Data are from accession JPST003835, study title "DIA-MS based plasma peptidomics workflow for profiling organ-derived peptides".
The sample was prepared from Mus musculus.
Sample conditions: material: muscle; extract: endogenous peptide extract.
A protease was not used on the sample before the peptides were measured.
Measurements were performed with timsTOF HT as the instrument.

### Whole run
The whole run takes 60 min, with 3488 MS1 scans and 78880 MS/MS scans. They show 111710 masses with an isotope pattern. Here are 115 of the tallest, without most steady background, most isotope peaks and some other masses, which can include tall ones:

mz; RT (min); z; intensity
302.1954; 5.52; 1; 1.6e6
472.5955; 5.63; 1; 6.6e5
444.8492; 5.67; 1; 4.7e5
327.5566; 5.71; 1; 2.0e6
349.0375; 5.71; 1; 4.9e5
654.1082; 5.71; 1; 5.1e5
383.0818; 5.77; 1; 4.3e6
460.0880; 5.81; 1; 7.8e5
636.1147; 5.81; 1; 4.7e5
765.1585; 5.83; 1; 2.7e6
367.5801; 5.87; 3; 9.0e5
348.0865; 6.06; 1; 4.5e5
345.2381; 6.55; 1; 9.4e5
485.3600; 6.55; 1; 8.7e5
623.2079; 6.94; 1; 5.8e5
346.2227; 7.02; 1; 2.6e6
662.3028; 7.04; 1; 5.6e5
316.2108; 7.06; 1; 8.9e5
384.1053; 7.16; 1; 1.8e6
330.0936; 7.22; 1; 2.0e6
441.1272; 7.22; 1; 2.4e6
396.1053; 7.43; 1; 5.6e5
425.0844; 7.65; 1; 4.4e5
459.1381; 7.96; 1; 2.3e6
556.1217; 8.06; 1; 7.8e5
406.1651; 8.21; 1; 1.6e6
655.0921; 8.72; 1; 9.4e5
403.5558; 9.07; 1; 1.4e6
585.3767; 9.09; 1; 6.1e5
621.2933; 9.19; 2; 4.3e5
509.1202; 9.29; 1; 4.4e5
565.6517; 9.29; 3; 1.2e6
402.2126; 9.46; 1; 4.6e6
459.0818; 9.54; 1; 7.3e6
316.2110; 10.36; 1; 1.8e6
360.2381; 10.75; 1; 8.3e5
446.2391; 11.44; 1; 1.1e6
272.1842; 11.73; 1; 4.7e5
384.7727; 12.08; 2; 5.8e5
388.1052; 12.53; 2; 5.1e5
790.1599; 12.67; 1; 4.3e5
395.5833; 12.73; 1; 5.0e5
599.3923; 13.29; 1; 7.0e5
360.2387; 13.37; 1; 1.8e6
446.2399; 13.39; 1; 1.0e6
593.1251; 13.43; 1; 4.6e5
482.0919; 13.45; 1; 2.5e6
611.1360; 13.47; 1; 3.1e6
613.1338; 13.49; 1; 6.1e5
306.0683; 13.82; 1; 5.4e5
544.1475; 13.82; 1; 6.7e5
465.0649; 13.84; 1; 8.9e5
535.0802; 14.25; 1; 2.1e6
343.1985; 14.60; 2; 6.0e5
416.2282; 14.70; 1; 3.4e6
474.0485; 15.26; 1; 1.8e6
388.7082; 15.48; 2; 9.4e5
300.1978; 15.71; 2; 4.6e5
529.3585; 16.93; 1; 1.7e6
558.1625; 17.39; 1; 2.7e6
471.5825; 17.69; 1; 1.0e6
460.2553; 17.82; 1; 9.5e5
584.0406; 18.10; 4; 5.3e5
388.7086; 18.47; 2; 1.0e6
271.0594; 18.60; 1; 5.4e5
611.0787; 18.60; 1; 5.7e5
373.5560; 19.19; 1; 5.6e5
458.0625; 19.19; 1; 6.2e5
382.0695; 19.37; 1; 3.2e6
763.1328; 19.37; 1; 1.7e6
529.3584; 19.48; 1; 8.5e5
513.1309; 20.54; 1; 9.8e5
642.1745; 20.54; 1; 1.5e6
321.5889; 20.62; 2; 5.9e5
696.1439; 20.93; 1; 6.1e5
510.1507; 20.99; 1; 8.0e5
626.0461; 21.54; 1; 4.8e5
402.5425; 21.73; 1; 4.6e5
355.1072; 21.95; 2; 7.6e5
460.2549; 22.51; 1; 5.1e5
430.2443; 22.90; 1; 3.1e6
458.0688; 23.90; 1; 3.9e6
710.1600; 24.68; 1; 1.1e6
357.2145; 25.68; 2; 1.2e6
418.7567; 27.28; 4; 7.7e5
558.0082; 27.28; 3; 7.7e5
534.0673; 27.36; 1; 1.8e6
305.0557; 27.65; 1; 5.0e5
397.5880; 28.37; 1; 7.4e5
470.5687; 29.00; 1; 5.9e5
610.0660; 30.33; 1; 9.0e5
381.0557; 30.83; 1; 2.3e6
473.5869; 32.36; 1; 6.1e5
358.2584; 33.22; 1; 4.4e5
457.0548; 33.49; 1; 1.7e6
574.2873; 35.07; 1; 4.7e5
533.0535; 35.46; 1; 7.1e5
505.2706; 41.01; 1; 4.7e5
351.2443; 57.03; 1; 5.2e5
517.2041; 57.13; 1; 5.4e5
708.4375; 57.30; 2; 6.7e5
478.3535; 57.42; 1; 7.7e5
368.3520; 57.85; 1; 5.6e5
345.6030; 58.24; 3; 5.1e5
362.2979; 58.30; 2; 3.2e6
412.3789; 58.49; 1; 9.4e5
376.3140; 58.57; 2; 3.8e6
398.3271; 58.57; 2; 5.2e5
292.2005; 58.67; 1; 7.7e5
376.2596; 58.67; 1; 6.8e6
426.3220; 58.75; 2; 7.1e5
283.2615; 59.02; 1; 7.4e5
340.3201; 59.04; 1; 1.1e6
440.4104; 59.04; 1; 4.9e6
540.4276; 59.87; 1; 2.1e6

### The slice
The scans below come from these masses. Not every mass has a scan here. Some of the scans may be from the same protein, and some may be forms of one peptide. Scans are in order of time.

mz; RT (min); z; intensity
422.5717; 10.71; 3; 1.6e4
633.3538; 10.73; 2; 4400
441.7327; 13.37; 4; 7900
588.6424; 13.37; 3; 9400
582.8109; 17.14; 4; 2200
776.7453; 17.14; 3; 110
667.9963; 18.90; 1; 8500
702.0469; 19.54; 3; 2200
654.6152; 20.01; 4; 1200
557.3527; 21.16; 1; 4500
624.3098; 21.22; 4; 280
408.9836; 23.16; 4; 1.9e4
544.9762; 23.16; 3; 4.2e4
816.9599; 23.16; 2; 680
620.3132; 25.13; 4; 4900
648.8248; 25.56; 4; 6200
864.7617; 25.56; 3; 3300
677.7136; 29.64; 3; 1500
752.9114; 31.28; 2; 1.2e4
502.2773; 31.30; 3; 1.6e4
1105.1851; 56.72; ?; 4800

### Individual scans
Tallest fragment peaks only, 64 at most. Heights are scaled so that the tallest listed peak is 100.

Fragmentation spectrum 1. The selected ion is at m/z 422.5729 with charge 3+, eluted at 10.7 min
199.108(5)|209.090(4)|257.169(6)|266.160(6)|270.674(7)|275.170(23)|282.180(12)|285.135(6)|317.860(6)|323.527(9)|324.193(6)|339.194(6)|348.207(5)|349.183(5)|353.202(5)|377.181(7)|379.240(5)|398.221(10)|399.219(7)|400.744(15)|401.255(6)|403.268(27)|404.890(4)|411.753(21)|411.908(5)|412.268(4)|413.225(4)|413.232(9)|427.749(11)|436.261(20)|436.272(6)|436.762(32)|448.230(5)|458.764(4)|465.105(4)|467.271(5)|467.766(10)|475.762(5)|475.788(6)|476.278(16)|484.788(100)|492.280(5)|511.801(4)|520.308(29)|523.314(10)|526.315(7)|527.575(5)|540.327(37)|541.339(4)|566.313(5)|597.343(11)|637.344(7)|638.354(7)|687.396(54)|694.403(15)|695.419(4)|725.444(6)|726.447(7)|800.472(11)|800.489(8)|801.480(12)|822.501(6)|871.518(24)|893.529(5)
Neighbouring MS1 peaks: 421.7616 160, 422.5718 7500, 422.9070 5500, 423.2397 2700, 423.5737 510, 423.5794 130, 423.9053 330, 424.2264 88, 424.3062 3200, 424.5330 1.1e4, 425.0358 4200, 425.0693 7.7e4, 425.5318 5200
Fragment matches: y2 +KQ 275.170; y3 +K 403.268; y4 +H 540.327; y5 +F 687.396; y6 +L 800.472; y6++ 400.744; y7 +A 871.518; y7++ 436.261; y8++ +P 484.788; y8+++ 323.527; y9++ +A 520.308; y7-NH3++ 427.749; y8-NH3++ 476.278; b2-H2O 209.090; b4-H2O 377.181; a2 199.108; HK internal 266.160; PAL internal 282.180; FH internal 285.135; LFH internal 398.221; FHK internal 413.232; LFHK internal 526.315; PALFH internal 566.313; PAPALF internal 597.343; PALFHK internal 694.403
Shortlist:
  EPAPALFHKKQ, 99%

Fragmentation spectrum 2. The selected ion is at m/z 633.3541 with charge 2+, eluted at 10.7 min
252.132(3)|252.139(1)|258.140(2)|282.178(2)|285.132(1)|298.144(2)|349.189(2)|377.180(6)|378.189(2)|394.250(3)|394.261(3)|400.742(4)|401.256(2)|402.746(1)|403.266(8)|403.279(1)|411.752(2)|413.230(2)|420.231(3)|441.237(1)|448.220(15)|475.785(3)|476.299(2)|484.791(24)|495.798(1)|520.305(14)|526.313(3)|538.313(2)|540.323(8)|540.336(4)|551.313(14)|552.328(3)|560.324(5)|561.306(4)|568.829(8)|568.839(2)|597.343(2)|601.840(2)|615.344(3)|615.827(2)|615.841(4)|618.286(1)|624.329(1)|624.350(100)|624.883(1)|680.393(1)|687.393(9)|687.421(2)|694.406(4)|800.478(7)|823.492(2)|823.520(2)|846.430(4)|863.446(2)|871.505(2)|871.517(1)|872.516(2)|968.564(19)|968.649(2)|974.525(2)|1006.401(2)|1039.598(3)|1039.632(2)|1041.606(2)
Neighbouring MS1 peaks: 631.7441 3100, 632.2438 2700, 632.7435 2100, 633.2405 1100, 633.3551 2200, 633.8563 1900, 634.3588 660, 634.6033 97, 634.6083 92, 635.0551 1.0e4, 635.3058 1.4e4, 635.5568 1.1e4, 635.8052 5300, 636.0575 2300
Same neutral mass as scan 1, in a different charge state and at about the same time. The peaks in common include scan 1's y3, y4, y5, y6, y6++, y7, y8++ and y9++.
Fragment matches: y3 +KKQ 403.266; y4 +H 540.323; y5 +F 687.393; y6 +L 800.478; y6++ 400.742; y7 +A 871.517; y8 +P 968.564; y8++ 484.791; y9 +A 1039.598; y9++ 520.305; y10++ +P 568.829; b3 +EPA 298.144; b8 863.446; b10++ +KK 560.324; y2-NH3 258.140; b4-H2O 377.180; b5-H2O 448.220; b6-H2O 561.306; b9-NH3 974.525; b10-H2O++ 551.313; prec-H2O++ 624.350; FH internal 285.132; FHK internal 413.230; LFHK internal 526.313; PAPALF internal 597.343; PALFHK internal 694.406
Shortlist:
  EPAPALFHKKQ, 99%

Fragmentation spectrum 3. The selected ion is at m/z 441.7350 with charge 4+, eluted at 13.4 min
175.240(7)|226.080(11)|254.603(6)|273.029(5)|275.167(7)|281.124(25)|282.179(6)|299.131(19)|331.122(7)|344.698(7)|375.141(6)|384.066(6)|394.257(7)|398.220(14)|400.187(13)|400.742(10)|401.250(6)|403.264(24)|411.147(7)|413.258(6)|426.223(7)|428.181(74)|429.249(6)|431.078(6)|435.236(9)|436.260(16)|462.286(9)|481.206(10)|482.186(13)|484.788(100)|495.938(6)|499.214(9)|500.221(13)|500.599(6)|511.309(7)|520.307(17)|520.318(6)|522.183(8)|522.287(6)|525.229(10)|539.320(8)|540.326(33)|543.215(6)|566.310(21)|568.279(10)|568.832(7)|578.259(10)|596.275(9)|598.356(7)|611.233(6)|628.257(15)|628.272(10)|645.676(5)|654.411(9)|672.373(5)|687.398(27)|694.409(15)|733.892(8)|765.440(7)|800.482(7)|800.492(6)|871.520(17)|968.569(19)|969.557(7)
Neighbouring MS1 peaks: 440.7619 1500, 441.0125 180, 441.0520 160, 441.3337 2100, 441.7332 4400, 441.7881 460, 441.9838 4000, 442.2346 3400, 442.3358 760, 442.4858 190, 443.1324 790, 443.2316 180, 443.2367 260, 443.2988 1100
Against scan 1, this peptide measures about 498.21 Da heavier. Shared peaks include scan 1's y4, y5, y6, y6++, y7, y7++, y8++ and y9++.
Fragment matches: y3 +KKQ 403.264; y4 +H 540.326; y5 +F 687.398; y6 +L 800.482; y6++ 400.742; y7 +A 871.520; y7++ 436.260; y8 +P 968.569; y8++ 484.788; y9++ +A 520.307; y10++ +P 568.832; y13++ +SNE 733.892; b5 499.214; b6 +E 628.257; b5-H2O 481.206; b5-NH3 482.186; b6-NH3 611.233; PAL internal 282.179; SNE internal 331.122; HKK internal 394.257; LFH internal 398.220; EPSN internal 428.181; PALF internal 429.249; PSNEP internal 525.229; PALFH internal 566.310
Shortlist:
  AEPSNEPAPALFHKKQ, 99%

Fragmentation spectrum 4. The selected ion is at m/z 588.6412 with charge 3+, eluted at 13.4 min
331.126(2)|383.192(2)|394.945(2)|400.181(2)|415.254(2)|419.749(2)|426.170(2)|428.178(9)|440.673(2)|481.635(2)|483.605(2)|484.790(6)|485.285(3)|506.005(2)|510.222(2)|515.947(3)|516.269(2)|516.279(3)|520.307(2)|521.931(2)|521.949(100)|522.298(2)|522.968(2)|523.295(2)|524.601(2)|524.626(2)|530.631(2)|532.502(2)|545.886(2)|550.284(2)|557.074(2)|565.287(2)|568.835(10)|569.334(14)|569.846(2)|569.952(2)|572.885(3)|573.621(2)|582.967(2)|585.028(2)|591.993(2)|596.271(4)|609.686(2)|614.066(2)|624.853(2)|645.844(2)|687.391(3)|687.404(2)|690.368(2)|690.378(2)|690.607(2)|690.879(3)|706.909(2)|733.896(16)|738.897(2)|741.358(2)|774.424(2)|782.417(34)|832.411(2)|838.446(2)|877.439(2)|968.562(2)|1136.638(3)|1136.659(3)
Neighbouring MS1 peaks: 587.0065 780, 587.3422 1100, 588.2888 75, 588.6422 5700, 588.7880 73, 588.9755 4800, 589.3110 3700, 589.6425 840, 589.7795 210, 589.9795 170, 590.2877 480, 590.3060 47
The same neutral mass as scan 3, at another charge and at about the same time. Shared peaks include scan 3's y5, y8, y8++, y9++, y10++ and y13++.
Fragment matches: y5 687.391; y8 +PAL 968.562; y8++ 484.790; y9++ +A 520.307; y10 +P 1136.659; y10++ 568.835; y12++ +NE 690.378; y13++ +S 733.896; y14++ +P 782.417; y14+++ 521.949; y4-NH3 523.295; prec-NH3+++ 582.967; SNE internal 331.126; EPSN internal 428.178; PSNEPA internal 596.271; y12++ isotope 690.879
Shortlist:
  AEPSNEPAPALFHKKQ, 90%

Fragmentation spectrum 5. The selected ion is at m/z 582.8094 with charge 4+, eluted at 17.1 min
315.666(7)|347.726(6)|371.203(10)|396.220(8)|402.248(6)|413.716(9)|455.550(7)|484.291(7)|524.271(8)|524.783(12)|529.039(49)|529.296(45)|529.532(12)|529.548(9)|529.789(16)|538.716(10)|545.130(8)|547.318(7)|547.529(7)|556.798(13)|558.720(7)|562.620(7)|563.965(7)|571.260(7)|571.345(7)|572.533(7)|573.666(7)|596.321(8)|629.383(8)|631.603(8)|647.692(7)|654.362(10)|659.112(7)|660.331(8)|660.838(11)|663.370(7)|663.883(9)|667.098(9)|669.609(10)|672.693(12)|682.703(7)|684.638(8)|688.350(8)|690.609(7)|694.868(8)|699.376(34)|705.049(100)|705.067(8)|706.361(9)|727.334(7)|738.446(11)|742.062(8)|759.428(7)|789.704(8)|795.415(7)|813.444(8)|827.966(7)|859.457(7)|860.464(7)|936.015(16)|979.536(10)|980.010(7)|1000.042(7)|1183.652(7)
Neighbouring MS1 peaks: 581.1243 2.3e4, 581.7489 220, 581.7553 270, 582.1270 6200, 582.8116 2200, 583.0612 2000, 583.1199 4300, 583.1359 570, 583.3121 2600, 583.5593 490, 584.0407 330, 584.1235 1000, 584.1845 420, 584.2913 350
Fragment matches: y3 +KSH 371.203; y4 +L 484.291; y12++ 688.350; y14++ +TI 795.415; y15++ +K 859.457; y18+++ +GQL 672.693; y19+++ +P 705.049; y19++++ 529.039; b13++ 699.376; y7-H2O++ 413.716; y18-NH3++ 1000.042
Shortlist:
  SQPGQLKTIGQMKSQTMLKSH, 90%

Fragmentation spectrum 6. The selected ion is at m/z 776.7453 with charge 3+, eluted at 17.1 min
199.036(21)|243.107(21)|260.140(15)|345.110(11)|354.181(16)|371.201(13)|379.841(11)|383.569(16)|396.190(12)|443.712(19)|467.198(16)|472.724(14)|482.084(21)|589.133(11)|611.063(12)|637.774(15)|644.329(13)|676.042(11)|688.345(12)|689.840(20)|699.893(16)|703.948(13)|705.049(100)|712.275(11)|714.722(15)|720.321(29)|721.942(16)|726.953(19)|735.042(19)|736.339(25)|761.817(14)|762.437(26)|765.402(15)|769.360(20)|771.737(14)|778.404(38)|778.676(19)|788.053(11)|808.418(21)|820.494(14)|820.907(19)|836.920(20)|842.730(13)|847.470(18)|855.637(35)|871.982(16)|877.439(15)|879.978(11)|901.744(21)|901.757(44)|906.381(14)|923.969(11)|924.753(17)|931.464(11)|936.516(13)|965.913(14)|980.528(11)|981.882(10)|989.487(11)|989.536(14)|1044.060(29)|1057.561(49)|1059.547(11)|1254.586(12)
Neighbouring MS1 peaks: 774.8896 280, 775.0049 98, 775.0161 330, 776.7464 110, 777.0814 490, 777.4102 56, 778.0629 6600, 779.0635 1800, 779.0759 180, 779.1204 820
Fragment matches: y2 +SH 243.107; y3 +K 371.201; y8 931.464; y9 +K 1059.547; y12++ +GQM 688.345; y3-NH3 354.181; b9-NH3 936.516
Shortlist:
  SQPGQLKTIGQMKSQTMLKSH, 90%

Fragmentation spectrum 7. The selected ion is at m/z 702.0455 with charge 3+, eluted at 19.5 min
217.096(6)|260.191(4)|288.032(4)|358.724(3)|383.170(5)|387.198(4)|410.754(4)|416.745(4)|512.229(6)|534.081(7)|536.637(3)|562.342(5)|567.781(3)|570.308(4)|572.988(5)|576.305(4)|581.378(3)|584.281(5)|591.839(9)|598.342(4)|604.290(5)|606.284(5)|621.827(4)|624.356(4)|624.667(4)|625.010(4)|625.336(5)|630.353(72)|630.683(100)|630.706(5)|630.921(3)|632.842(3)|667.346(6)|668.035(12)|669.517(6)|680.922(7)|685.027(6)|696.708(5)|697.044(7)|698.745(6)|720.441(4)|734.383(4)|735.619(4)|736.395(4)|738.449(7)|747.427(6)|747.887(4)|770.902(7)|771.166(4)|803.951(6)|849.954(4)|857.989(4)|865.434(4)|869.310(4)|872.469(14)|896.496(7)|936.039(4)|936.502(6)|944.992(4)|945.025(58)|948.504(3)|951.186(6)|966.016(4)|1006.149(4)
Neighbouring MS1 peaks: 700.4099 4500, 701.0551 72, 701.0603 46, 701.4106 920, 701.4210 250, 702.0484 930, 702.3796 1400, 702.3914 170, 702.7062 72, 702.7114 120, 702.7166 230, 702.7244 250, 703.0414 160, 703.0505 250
Against scan 5, the neutral mass is about 224.09 Da lighter. Shifted by that mass, divided by the ion's charge: scan 5's y12++ to 576.305 (y10++ here), y15++ to 747.427 (y13++ here), y19+++ to 630.353 (y17+++ here).
Fragment matches: y10++ 576.305; y11++ +I 632.842; y13++ +KT 747.427; y14++ +L 803.951; y16++ +GQ 896.496; y17++ +P 945.025; y17+++ 630.353; y8-H2O 948.504; y10-NH3++ 567.781; b9-NH3 936.502; b14-NH3++ 734.383; y17+++ isotope 630.683
Shortlist:
  SQPGQLKTIGQMKSQTMLK, 90%

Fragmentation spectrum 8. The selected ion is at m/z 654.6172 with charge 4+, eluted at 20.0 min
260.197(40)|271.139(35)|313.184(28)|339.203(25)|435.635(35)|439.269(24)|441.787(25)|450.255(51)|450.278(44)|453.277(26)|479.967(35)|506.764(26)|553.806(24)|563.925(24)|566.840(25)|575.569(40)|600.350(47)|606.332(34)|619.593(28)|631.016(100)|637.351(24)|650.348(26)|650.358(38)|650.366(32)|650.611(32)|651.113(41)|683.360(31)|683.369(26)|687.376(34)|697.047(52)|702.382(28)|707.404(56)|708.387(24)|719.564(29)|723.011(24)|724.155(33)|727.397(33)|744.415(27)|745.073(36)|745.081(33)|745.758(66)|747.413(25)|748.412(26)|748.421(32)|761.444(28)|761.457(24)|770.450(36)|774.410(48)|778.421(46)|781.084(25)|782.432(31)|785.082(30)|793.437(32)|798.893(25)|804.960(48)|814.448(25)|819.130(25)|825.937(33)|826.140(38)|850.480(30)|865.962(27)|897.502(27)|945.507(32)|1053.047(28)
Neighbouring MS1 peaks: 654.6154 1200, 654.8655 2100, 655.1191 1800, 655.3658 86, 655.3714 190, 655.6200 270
Fragment matches: y2 +LK 260.197; y12++ 683.369; y13++ +K 747.413; y21+++ 782.432; b3 +AAQ 271.139; b7 727.397; b15++ 761.444; prec-NH3++++ 650.358; prec-NH3++++ isotope 650.611
Shortlist:
  AAQLKSQPGQLKTIGQMKSQTMLK, 90%

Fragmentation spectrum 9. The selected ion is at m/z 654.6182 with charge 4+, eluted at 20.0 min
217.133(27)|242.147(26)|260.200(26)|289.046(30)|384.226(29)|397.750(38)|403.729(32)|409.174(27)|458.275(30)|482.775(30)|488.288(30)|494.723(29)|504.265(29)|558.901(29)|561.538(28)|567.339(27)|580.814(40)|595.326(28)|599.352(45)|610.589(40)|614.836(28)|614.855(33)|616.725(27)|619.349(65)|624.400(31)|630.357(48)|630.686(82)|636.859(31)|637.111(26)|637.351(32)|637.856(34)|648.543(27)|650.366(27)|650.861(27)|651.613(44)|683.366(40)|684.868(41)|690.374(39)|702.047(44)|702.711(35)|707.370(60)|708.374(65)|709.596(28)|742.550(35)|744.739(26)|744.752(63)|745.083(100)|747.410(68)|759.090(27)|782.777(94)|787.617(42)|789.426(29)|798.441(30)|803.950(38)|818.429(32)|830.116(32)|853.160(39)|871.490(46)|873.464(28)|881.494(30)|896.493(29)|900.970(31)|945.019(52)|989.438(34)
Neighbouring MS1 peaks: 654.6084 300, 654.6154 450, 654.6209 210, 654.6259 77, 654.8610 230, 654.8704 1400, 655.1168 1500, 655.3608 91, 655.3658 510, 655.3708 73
Same precursor as scan 8 and at about the same time. Shared peaks include that scan's y2, y12++ and y13++.
Fragment matches: y2 +LK 260.200; y6 707.370; y12++ 683.366; y13++ +K 747.410; y14++ +L 803.950; y16++ +GQ 896.493; y17++ +P 945.019; y17+++ 630.357; y19+++ +SQ 702.047; y20+++ +K 744.739; y23++++ +AQL 636.859; b4 384.226; b6 +KS 599.352; b9 +QPG 881.494; y7-NH3 818.429; b8-H2O++ 403.729; prec-NH3++++ 650.366; y17+++ isotope 630.686; y23++++ isotope 637.111
Shortlist:
  AAQLKSQPGQLKTIGQMKSQTMLK, 90%

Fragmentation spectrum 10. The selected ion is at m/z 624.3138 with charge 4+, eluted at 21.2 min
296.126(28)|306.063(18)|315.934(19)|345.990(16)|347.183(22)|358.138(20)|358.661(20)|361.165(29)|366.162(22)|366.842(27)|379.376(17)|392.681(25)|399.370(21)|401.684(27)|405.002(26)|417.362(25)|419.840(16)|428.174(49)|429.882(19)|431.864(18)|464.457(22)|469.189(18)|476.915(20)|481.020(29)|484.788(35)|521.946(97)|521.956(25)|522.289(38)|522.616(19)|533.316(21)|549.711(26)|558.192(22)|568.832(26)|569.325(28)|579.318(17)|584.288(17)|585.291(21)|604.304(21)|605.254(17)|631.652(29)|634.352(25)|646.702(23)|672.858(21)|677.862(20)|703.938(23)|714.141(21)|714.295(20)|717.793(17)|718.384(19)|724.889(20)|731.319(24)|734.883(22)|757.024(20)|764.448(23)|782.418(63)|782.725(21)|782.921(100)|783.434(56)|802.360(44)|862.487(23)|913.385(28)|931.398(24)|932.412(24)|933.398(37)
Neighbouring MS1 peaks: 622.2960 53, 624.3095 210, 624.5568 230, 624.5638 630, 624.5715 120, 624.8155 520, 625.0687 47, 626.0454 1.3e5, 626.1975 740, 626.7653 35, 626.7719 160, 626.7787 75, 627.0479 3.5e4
Relative to scan 4, this peptide measures about 730.32 Da heavier. Recurring here: that scan's y8++, y10++, y14++ and y14+++.
Fragment matches: y8++ 484.788; y10++ +PA 568.832; y14++ 782.418; y14+++ 521.946; b5 584.288; b6 +M(+15.99) 731.319; b7 +A 802.360; b8 +E 931.398; y13-H2O++ 724.889; b6-NH3 714.295; b8-H2O 913.385; y14++ isotope 782.921
Shortlist:
  QPMQVM(+15.99)AEPSNEPAPALFHKKQ, 85%
  QPM(+15.99)QVMAEPSNEPAPALFHKKQ, 5%

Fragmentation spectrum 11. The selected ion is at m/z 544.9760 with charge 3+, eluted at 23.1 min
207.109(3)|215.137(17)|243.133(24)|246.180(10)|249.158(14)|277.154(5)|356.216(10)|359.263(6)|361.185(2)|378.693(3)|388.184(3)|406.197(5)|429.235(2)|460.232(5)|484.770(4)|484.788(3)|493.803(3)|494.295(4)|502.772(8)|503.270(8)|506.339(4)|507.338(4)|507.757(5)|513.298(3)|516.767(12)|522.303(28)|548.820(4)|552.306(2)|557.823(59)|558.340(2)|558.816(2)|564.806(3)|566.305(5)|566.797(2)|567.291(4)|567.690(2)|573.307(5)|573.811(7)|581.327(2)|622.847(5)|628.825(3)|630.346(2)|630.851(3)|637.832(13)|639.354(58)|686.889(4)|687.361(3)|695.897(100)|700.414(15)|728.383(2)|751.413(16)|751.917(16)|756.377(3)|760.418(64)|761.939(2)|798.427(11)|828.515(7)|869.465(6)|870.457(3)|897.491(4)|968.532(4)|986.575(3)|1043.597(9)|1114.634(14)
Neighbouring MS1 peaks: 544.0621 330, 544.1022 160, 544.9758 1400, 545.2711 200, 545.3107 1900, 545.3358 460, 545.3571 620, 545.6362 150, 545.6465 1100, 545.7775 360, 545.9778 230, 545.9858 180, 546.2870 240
Fragment matches: y2 +VK 246.180; y3 +L 359.263; y4 +F 506.339; y6 +GH 700.414; y7 +K 828.515; y9 +GT 986.575; y10 +G 1043.597; y10++ 522.303; y11 +A 1114.634; y11++ 557.823; y12++ +Y 639.354; y13++ +L 695.897; y14++ +E 760.418; b2 +IE 243.133; b3 +L 356.216; b12++ 637.832; y9-H2O++ 484.788; y10-H2O++ 513.298; y11-H2O++ 548.820; y12-H2O++ 630.346; y12-NH3++ 630.851; y13-H2O++ 686.889; y14-H2O++ 751.413; y14-NH3++ 751.917; b12-H2O++ 628.825; a2 215.137; LY-CO internal 249.158; LY internal 277.154; ELY-H2O internal 388.184; ELY internal 406.197
Shortlist:
  IELYAGGTKGHFLVK, 99%

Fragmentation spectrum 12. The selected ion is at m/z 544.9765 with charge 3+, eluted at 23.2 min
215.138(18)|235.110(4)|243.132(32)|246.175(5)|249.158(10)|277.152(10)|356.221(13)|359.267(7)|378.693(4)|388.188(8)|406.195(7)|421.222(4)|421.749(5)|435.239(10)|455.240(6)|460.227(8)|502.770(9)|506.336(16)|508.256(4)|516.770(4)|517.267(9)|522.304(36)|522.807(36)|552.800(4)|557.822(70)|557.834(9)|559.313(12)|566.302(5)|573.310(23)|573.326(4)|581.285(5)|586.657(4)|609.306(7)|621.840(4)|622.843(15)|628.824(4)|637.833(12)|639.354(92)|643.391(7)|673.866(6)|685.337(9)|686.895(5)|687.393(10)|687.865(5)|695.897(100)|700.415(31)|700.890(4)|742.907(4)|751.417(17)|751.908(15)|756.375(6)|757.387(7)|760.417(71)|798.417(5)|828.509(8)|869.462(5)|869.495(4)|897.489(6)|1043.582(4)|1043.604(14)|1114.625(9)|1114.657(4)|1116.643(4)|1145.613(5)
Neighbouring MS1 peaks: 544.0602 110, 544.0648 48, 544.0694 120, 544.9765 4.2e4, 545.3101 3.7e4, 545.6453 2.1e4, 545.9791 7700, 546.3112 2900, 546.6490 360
The same precursor as scan 11 and at about the same time. Recurring here: scan 11's y7, y10, y10++, y11, y11++, y12++, y13++ and y14++.
Fragment matches: y3 +LVK 359.267; y4 +F 506.336; y5 +H 643.391; y6 +G 700.415; y7 +K 828.509; y10 +GGT 1043.604; y10++ 522.304; y11 +A 1114.625; y11++ 557.822; y12++ +Y 639.354; y13++ +L 695.897; y14++ +E 760.417; b2 +IE 243.132; b3 +L 356.221; b12++ 637.833; y13-H2O++ 686.895; y13-NH3++ 687.393; y14-H2O++ 751.417; y14-NH3++ 751.908; b12-H2O++ 628.824; a2 215.138; YA internal 235.110; ELY-H2O internal 388.188; ELY internal 406.195; GHFL internal 455.240; y10++ isotope 522.807
Shortlist:
  IELYAGGTKGHFLVK, 99%

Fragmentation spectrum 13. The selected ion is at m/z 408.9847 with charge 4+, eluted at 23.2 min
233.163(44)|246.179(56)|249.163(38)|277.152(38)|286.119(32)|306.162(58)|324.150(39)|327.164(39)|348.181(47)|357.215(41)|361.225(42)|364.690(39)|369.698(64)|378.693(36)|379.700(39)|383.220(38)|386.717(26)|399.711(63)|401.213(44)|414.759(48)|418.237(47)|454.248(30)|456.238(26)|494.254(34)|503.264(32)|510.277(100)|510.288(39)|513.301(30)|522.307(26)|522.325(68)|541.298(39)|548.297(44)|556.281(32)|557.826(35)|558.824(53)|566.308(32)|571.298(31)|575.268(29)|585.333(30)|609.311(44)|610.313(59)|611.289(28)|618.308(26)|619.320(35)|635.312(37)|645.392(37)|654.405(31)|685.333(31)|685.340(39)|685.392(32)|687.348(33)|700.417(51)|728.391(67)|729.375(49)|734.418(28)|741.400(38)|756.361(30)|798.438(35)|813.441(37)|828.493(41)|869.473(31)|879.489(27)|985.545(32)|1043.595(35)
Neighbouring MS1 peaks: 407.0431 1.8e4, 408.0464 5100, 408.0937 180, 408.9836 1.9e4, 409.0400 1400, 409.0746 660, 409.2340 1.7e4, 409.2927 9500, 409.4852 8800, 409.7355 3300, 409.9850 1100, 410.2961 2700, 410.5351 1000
Same neutral mass as scan 12, at another charge and at about the same time. Shared peaks include scan 12's y6, y7, y10, y10++ and y11++.
Fragment matches: y2 +VK 246.179; y6 700.417; y7 +K 828.493; y7++ 414.759; y10 +GGT 1043.595; y10++ 522.307; y11++ +A 557.826; y10-H2O++ 513.301
Shortlist:
  IELYAGGTKGHFLVK, 90%

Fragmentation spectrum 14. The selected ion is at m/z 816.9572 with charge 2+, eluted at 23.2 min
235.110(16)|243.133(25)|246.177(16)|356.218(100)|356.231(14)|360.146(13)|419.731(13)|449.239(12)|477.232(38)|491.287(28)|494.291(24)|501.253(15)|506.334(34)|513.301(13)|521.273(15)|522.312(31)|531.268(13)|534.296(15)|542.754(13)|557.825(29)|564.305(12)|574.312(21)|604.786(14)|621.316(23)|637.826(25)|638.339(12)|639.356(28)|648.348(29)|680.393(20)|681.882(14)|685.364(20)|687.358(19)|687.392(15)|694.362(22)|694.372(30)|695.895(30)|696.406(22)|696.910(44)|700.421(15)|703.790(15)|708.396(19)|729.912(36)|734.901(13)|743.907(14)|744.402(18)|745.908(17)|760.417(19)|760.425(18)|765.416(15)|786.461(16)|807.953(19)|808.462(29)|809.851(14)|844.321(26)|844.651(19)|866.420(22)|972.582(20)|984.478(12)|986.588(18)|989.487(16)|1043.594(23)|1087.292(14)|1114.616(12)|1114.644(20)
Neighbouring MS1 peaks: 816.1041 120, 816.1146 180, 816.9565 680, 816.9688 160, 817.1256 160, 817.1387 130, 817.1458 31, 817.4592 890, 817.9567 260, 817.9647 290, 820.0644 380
Same neutral mass as scan 11, in a different charge state and at about the same time. Shared peaks include scan 11's y9, y10, y10++, y11, y11++, y12++, y13++ and y14++.
Fragment matches: y2 +VK 246.177; y4 +FL 506.334; y6 +GH 700.421; y9 +GTK 986.588; y10 +G 1043.594; y10++ 522.312; y11 +A 1114.644; y11++ 557.825; y12++ +Y 639.356; y13++ +L 695.895; y14++ +E 760.417; b2 +IE 243.133; b3 +L 356.218; b11++ 564.305; b12++ +F 637.826; b13++ +L 694.372; b14++ +V 743.907; y10-H2O++ 513.301; y13-NH3++ 687.392; b13-H2O++ 685.364; b14-H2O++ 734.901; prec-H2O++ 807.953; YA internal 235.110; ELYA internal 477.232
Shortlist:
  IELYAGGTKGHFLVK, 99%

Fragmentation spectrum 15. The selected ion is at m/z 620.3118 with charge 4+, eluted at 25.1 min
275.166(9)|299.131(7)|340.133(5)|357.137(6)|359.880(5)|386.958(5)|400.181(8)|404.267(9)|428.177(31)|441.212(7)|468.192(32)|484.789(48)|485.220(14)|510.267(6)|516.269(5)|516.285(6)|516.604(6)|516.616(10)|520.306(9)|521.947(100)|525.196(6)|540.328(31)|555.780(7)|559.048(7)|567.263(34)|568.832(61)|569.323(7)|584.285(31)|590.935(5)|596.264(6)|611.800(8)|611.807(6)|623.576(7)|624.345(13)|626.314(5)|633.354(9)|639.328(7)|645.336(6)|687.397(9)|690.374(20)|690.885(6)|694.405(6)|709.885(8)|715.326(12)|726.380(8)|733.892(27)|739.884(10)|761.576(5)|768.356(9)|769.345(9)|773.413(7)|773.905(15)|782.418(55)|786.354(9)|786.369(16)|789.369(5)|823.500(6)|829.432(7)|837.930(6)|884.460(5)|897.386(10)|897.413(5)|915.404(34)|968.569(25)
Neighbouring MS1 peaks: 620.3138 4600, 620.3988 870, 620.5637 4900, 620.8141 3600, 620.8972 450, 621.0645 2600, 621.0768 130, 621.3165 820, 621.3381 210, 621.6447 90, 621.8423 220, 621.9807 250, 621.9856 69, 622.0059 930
Relative to scan 10, the neutral mass is about 16.01 Da lighter. The peaks in common include that scan's b5, y8++, y10++, y14++ and y14+++. Moved by the same mass: scan 10's b6 to 715.326, b7 to 786.369, b8 to 915.404.
Fragment matches: y4 540.328; y5 +F 687.397; y8 +PAL 968.569; y8++ 484.789; y9++ +A 520.306; y10++ +P 568.832; y11++ +E 633.354; y12++ +N 690.374; y13++ +S 733.892; y14++ +P 782.418; y14+++ 521.947; b4 485.220; b5 +V 584.285; b6 +M 715.326; b7 +A 786.369; b8 +E 915.404; y11-H2O++ 624.345; y14-H2O++ 773.413; y14-NH3++ 773.905; y15-H2O++ 837.930; b3-NH3 340.133; b4-NH3 468.192; b5-NH3 567.263; b7-H2O 768.356; b7-NH3 769.345; b8-H2O 897.386; EPSN internal 428.177; PSNEPA internal 596.264; PALFHK internal 694.405
Shortlist:
  QPMQVMAEPSNEPAPALFHKKQ, 99%

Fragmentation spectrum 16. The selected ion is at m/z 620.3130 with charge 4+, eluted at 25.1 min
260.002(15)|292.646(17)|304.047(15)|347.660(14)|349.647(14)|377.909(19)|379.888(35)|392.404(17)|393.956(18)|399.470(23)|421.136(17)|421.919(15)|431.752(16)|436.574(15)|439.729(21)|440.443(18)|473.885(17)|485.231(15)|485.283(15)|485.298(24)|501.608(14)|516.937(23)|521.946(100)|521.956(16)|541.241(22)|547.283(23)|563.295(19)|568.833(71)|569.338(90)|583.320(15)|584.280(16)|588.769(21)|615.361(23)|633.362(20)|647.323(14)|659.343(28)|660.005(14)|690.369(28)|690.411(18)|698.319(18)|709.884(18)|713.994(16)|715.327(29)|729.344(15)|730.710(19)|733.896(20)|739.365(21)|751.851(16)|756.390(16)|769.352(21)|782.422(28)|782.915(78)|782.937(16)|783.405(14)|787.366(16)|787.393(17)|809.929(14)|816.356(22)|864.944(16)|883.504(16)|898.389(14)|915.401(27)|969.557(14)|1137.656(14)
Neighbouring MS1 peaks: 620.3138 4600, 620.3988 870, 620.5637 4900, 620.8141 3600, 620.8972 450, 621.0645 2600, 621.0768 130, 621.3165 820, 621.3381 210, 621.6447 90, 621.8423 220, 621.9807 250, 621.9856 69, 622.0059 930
The same precursor as scan 15 and at about the same time. The peaks in common include scan 15's b6, b8, y10++, y11++, y12++, y13++, y14++ and y14+++.
Fragment matches: y10++ 568.833; y11++ +E 633.362; y12++ +N 690.369; y13++ +S 733.896; y14++ +P 782.422; y14+++ 521.946; b5 584.280; b6 +M 715.327; b8 +AE 915.401; b7-NH3 769.352; b8-NH3 898.389; y10++ isotope 569.338
Shortlist:
  QPMQVMAEPSNEPAPALFHKKQ, 90%

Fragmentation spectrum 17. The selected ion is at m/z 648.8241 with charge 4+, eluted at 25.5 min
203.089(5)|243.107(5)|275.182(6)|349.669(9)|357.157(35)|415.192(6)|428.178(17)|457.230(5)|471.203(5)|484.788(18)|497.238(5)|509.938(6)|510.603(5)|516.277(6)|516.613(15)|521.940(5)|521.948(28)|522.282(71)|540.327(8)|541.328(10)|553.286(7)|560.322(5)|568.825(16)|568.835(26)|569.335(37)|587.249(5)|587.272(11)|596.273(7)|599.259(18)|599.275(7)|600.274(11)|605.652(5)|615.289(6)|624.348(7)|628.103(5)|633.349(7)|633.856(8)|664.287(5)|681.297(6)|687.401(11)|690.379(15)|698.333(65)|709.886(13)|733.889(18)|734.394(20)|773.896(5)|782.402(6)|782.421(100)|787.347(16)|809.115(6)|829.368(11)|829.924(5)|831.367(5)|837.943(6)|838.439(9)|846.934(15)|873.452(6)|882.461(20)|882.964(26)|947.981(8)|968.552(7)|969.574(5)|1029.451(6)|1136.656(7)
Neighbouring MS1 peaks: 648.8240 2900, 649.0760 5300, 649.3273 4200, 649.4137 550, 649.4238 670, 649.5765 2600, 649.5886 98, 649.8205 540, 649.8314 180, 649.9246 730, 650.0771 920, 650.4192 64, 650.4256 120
Against scan 16, the neutral mass is about 114.04 Da heavier. Shared peaks include scan 16's y10++, y11++, y12++, y13++, y14++ and y14+++. Moved by the same mass: that scan's b5 to 698.333 (b6 here), b6 to 829.368 (b7 here), b8 to 1029.451 (b9 here).
Fragment matches: y4 540.327; y5 +F 687.401; y8 +PAL 968.552; y8++ 484.788; y10 +PA 1136.656; y10++ 568.835; y11++ +E 633.349; y12++ +N 690.379; y13++ +S 733.889; y14++ +P 782.421; y14+++ 521.948; y15++ +E 846.934; y16++ +A 882.461; y17++ +M 947.981; b2 +NQ 243.107; b4 +PM 471.203; b5 +Q 599.259; b6 +V 698.333; b7 +M 829.368; b9 +AE 1029.451; y10-NH3++ 560.322; y11-H2O++ 624.348; y14-NH3++ 773.896; y15-H2O++ 837.943; y15-NH3++ 838.439; y16-H2O++ 873.452; b6-NH3 681.297; QPM internal 357.157; EPSN internal 428.178; FHKK internal 541.328; PMQVM internal 587.272; PSNEPA internal 596.273; y10++ isotope 569.335; y11++ isotope 633.856; y13++ isotope 734.394; y16++ isotope 882.964
Shortlist:
  NQPMQVMAEPSNEPAPALFHKKQ, 99%

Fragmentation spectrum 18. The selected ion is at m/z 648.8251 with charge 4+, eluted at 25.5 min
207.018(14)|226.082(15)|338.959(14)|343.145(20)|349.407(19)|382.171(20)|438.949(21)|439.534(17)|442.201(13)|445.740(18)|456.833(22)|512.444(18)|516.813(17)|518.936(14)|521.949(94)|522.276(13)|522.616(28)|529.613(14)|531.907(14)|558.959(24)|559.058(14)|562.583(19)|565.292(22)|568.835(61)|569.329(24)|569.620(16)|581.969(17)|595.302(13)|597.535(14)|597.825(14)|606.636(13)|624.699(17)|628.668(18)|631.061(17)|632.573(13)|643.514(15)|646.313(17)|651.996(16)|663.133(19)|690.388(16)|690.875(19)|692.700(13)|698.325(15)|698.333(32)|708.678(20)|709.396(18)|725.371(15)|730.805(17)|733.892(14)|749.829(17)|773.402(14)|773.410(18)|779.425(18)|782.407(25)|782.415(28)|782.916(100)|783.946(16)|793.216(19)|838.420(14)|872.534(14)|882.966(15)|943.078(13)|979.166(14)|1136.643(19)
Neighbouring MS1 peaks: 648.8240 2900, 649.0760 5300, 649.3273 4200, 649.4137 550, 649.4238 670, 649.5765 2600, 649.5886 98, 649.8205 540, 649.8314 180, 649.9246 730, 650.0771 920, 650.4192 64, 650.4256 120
The same precursor as scan 17 and at about the same time. Shared peaks include scan 17's b6, y10, y10++, y12++, y13++, y14++ and y14+++.
Fragment matches: y10 1136.643; y10++ 568.835; y12++ +NE 690.388; y13++ +S 733.892; y14++ +P 782.415; y14+++ 521.949; b6 698.333; y13-NH3++ 725.371; y14-H2O++ 773.410; y15-NH3++ 838.420; b2-NH3 226.082
Shortlist:
  NQPMQVMAEPSNEPAPALFHKKQ, 60%

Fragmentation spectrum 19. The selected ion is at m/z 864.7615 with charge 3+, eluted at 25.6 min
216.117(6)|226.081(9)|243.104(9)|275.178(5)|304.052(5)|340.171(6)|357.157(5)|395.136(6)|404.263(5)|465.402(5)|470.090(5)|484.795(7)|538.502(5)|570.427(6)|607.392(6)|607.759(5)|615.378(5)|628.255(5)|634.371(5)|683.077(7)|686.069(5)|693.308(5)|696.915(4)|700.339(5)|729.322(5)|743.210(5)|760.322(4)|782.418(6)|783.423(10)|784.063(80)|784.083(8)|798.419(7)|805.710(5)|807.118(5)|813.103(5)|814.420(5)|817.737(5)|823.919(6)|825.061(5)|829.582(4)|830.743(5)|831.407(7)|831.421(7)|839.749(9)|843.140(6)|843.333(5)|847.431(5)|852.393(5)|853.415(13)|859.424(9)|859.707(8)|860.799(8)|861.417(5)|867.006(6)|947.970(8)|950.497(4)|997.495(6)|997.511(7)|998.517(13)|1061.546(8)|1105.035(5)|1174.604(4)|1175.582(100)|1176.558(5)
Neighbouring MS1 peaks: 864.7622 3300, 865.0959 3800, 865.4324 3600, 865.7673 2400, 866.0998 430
Same neutral mass as scan 17, in a different charge state and at about the same time. The peaks in common include that scan's y8++, y14++ and y17++.
Fragment matches: y8++ 484.795; y14++ 782.418; y17++ +MAE 947.970; y18++ +V 997.511; y19++ +Q 1061.546; y21++ +PM 1175.582; y21+++ 784.063; b2-NH3 226.081; QPM internal 357.157
Shortlist:
  NQPMQVMAEPSNEPAPALFHKKQ, 90%

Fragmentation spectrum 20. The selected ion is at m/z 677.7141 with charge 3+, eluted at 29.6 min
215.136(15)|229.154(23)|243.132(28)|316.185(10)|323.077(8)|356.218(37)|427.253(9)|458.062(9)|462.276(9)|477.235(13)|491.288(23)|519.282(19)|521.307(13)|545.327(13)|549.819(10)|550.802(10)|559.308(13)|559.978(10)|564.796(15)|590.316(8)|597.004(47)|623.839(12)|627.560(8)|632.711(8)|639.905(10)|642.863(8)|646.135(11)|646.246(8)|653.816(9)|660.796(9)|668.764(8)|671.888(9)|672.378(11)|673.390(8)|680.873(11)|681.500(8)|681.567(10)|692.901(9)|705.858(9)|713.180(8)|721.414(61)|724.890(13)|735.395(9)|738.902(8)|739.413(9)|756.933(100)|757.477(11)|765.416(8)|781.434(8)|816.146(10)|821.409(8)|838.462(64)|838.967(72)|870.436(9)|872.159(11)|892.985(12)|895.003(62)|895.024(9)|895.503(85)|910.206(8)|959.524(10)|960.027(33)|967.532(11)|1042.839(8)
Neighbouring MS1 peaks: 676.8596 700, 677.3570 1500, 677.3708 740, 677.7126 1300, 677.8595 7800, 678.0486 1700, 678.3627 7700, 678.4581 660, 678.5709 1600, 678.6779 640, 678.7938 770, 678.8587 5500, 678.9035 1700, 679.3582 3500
Against scan 12, the neutral mass is about 398.21 Da heavier. Shared peaks include that scan's b2 and b3. Shifted by that mass, divided by the ion's charge: that scan's y3 to 757.477 (y7 here), y10++ to 721.414 (y14++ here), y11++ to 756.933 (y15++ here), y12++ to 838.462 (y16++ here), y13++ to 895.003 (y17++ here).
Fragment matches: y2 +PL 229.154; y3 +S 316.185; y5 +KT 545.327; y7 +LV 757.477; y9++ +HF 521.307; y10++ +G 549.819; y13++ +GTK 692.901; y14++ +G 721.414; y15++ +A 756.933; y16++ +Y 838.462; y16+++ 559.308; y17++ +L 895.003; y17+++ 597.004; y18++ +E 959.524; b2 +IE 243.132; b3 +L 356.218; b4 +Y 519.282; b5 +A 590.316; b14-NH3++ 735.395; b17-H2O++ 892.985; a2 215.136; a4 491.288; ELYA internal 477.235; y16++ isotope 838.967; y17++ isotope 895.503
Shortlist:
  IELYAGGTKGHFLVKTSPL, 99%

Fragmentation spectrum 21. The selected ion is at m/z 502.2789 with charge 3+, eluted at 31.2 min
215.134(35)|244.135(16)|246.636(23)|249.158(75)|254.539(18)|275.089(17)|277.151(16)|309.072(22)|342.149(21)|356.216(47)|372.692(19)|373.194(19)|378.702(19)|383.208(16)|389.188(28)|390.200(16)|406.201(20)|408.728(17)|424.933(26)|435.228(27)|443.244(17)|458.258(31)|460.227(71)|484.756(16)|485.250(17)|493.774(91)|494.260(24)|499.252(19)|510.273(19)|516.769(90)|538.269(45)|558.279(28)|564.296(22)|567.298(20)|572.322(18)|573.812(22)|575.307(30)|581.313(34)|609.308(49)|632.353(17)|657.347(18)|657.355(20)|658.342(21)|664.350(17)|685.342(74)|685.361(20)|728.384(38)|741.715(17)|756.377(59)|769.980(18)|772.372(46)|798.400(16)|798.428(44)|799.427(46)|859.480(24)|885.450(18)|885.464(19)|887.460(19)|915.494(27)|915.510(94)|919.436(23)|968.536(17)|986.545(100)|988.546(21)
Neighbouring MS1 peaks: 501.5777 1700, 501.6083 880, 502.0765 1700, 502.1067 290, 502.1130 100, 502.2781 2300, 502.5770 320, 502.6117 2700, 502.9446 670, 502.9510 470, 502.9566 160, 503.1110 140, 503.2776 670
Against scan 14, this peptide measures about 128.08 Da lighter. Recurring here: scan 14's b3 and b11++. Shifted by that mass, divided by the ion's charge: scan 14's y6 to 572.322 (y5 here), y10 to 915.510 (y9 here), y10++ to 458.258 (y9++ here), y11 to 986.545 (y10 here), y11++ to 493.774 (y10++ here).
Fragment matches: y5 572.322; y9 915.510; y9++ 458.258; y10 +A 986.545; y10++ 493.774; y11++ +Y 575.307; b3 +IEL 356.216; b11++ 564.296; y10-H2O 968.536; b9-H2O 915.494; b13-H2O++ 685.361; ELY internal 406.201
Shortlist:
  IELYAGGTKGHFLV, 90%

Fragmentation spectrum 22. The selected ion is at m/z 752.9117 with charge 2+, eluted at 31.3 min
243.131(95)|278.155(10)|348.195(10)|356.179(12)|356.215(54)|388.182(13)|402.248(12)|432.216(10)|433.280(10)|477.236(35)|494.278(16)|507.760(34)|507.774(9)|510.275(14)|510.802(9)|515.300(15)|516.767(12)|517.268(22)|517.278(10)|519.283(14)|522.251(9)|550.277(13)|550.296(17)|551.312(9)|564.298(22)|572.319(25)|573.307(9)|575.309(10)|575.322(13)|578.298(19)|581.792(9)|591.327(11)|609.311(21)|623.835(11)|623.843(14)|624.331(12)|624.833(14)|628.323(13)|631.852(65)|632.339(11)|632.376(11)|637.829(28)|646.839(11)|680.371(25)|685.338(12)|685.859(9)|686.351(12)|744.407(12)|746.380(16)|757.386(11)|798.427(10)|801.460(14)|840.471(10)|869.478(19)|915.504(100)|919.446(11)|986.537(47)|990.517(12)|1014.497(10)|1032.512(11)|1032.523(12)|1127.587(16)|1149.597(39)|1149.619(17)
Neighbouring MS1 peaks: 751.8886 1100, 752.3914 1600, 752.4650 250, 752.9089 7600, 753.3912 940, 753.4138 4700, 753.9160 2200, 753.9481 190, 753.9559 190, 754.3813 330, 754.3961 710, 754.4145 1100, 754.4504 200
Same neutral mass as scan 21, at another charge and at about the same time. Shared peaks include that scan's b3, b11++, y5, y9, y10 and y11++.
Fragment matches: y4 515.300; y5 +G 572.319; y7 +TK 801.460; y9 +GG 915.504; y10 +A 986.537; y11 +Y 1149.597; y11++ 575.309; y12++ +L 631.852; b2 +IE 243.131; b3 +L 356.215; b4 +Y 519.283; b10 990.517; b11 +H 1127.587; b11++ 564.298; b12++ +F 637.829; y8-H2O 840.471; b7-H2O 686.351; b13-NH3++ 685.859; prec-NH3++ 744.407; LYA internal 348.195; ELYA internal 477.236
Shortlist:
  IELYAGGTKGHFLV, 99%

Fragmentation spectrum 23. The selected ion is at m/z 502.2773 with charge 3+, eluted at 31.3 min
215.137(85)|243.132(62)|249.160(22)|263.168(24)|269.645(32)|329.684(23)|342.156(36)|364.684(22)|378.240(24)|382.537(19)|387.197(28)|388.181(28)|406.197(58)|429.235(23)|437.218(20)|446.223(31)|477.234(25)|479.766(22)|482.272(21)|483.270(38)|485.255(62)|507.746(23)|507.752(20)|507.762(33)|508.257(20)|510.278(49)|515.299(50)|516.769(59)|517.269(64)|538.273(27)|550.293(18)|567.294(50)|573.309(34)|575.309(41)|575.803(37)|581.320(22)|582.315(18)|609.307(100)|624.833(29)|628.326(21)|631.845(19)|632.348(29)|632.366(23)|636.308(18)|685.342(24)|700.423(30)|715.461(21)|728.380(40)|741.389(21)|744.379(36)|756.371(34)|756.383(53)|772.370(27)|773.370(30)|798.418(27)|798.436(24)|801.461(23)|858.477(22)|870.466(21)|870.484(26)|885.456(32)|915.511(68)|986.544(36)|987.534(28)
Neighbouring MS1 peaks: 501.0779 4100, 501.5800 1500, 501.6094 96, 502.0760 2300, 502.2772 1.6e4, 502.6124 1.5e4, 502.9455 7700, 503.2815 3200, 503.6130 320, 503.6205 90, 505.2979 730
Same neutral mass as scan 22, in a different charge state and at about the same time. Recurring here: that scan's b2, y4, y7, y9, y10, y11++ and y12++.
Fragment matches: y3 +FLV 378.240; y4 +H 515.299; y6 +KG 700.423; y7 +T 801.461; y8 +G 858.477; y9 +G 915.511; y10 +A 986.544; y11++ +Y 575.309; y12++ +L 631.845; b2 +IE 243.132; y10-NH3++ 485.255; a2 215.137; GHF internal 342.156; ELY internal 406.197; ELYA internal 477.234; y12++ isotope 632.348
Shortlist:
  IELYAGGTKGHFLV, 99%

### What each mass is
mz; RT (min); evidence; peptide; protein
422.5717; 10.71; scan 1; EPAPALFHKKQ; Smyd1
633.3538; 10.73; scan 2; EPAPALFHKKQ; Smyd1
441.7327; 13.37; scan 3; AEPSNEPAPALFHKKQ; Smyd1
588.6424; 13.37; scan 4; AEPSNEPAPALFHKKQ; Smyd1
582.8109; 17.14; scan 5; SQPGQLKTIGQMKSQTMLKSH; a variant or close relative of Svs3a
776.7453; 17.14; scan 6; SQPGQLKTIGQMKSQTMLKSH; a variant or close relative of Svs3a
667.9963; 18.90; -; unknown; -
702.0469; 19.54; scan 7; SQPGQLKTIGQMKSQTMLK; a variant or close relative of Svs3a
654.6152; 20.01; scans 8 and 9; AAQLKSQPGQLKTIGQMKSQTMLK; a variant or close relative of Svs3a
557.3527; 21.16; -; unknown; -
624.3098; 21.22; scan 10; QPMQVM(+15.99)AEPSNEPAPALFHKKQ (site uncertain); Smyd1
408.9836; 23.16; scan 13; IELYAGGTKGHFLVK; Svs3a
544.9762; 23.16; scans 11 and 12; IELYAGGTKGHFLVK; Svs3a
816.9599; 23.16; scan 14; IELYAGGTKGHFLVK; Svs3a
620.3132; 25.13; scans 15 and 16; QPMQVMAEPSNEPAPALFHKKQ; Smyd1
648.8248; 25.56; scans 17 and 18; NQPMQVMAEPSNEPAPALFHKKQ; Smyd1
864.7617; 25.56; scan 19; NQPMQVMAEPSNEPAPALFHKKQ; Smyd1
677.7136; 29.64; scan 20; IELYAGGTKGHFLVKTSPL; Svs3a
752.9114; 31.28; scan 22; IELYAGGTKGHFLV; Svs3a
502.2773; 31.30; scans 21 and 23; IELYAGGTKGHFLV; Svs3a
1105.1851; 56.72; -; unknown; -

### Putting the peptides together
- Scans 1, 2, 3, 4, 10, 15, 16, 17 and 19: 4 peptides of Histone-lysine N-methyltransferase Smyd1 (Smyd1, P97443). These scans cover residues 468-490 of its 490 residues. Scan 18 may belong here too.
- Scans 5, 6, 7, 8, 9, 11, 12, 13, 14, 20, 21, 22 and 23: 6 peptides of Seminal vesicle secretory protein 3A (Svs3a, F2Z472) or of its close relatives.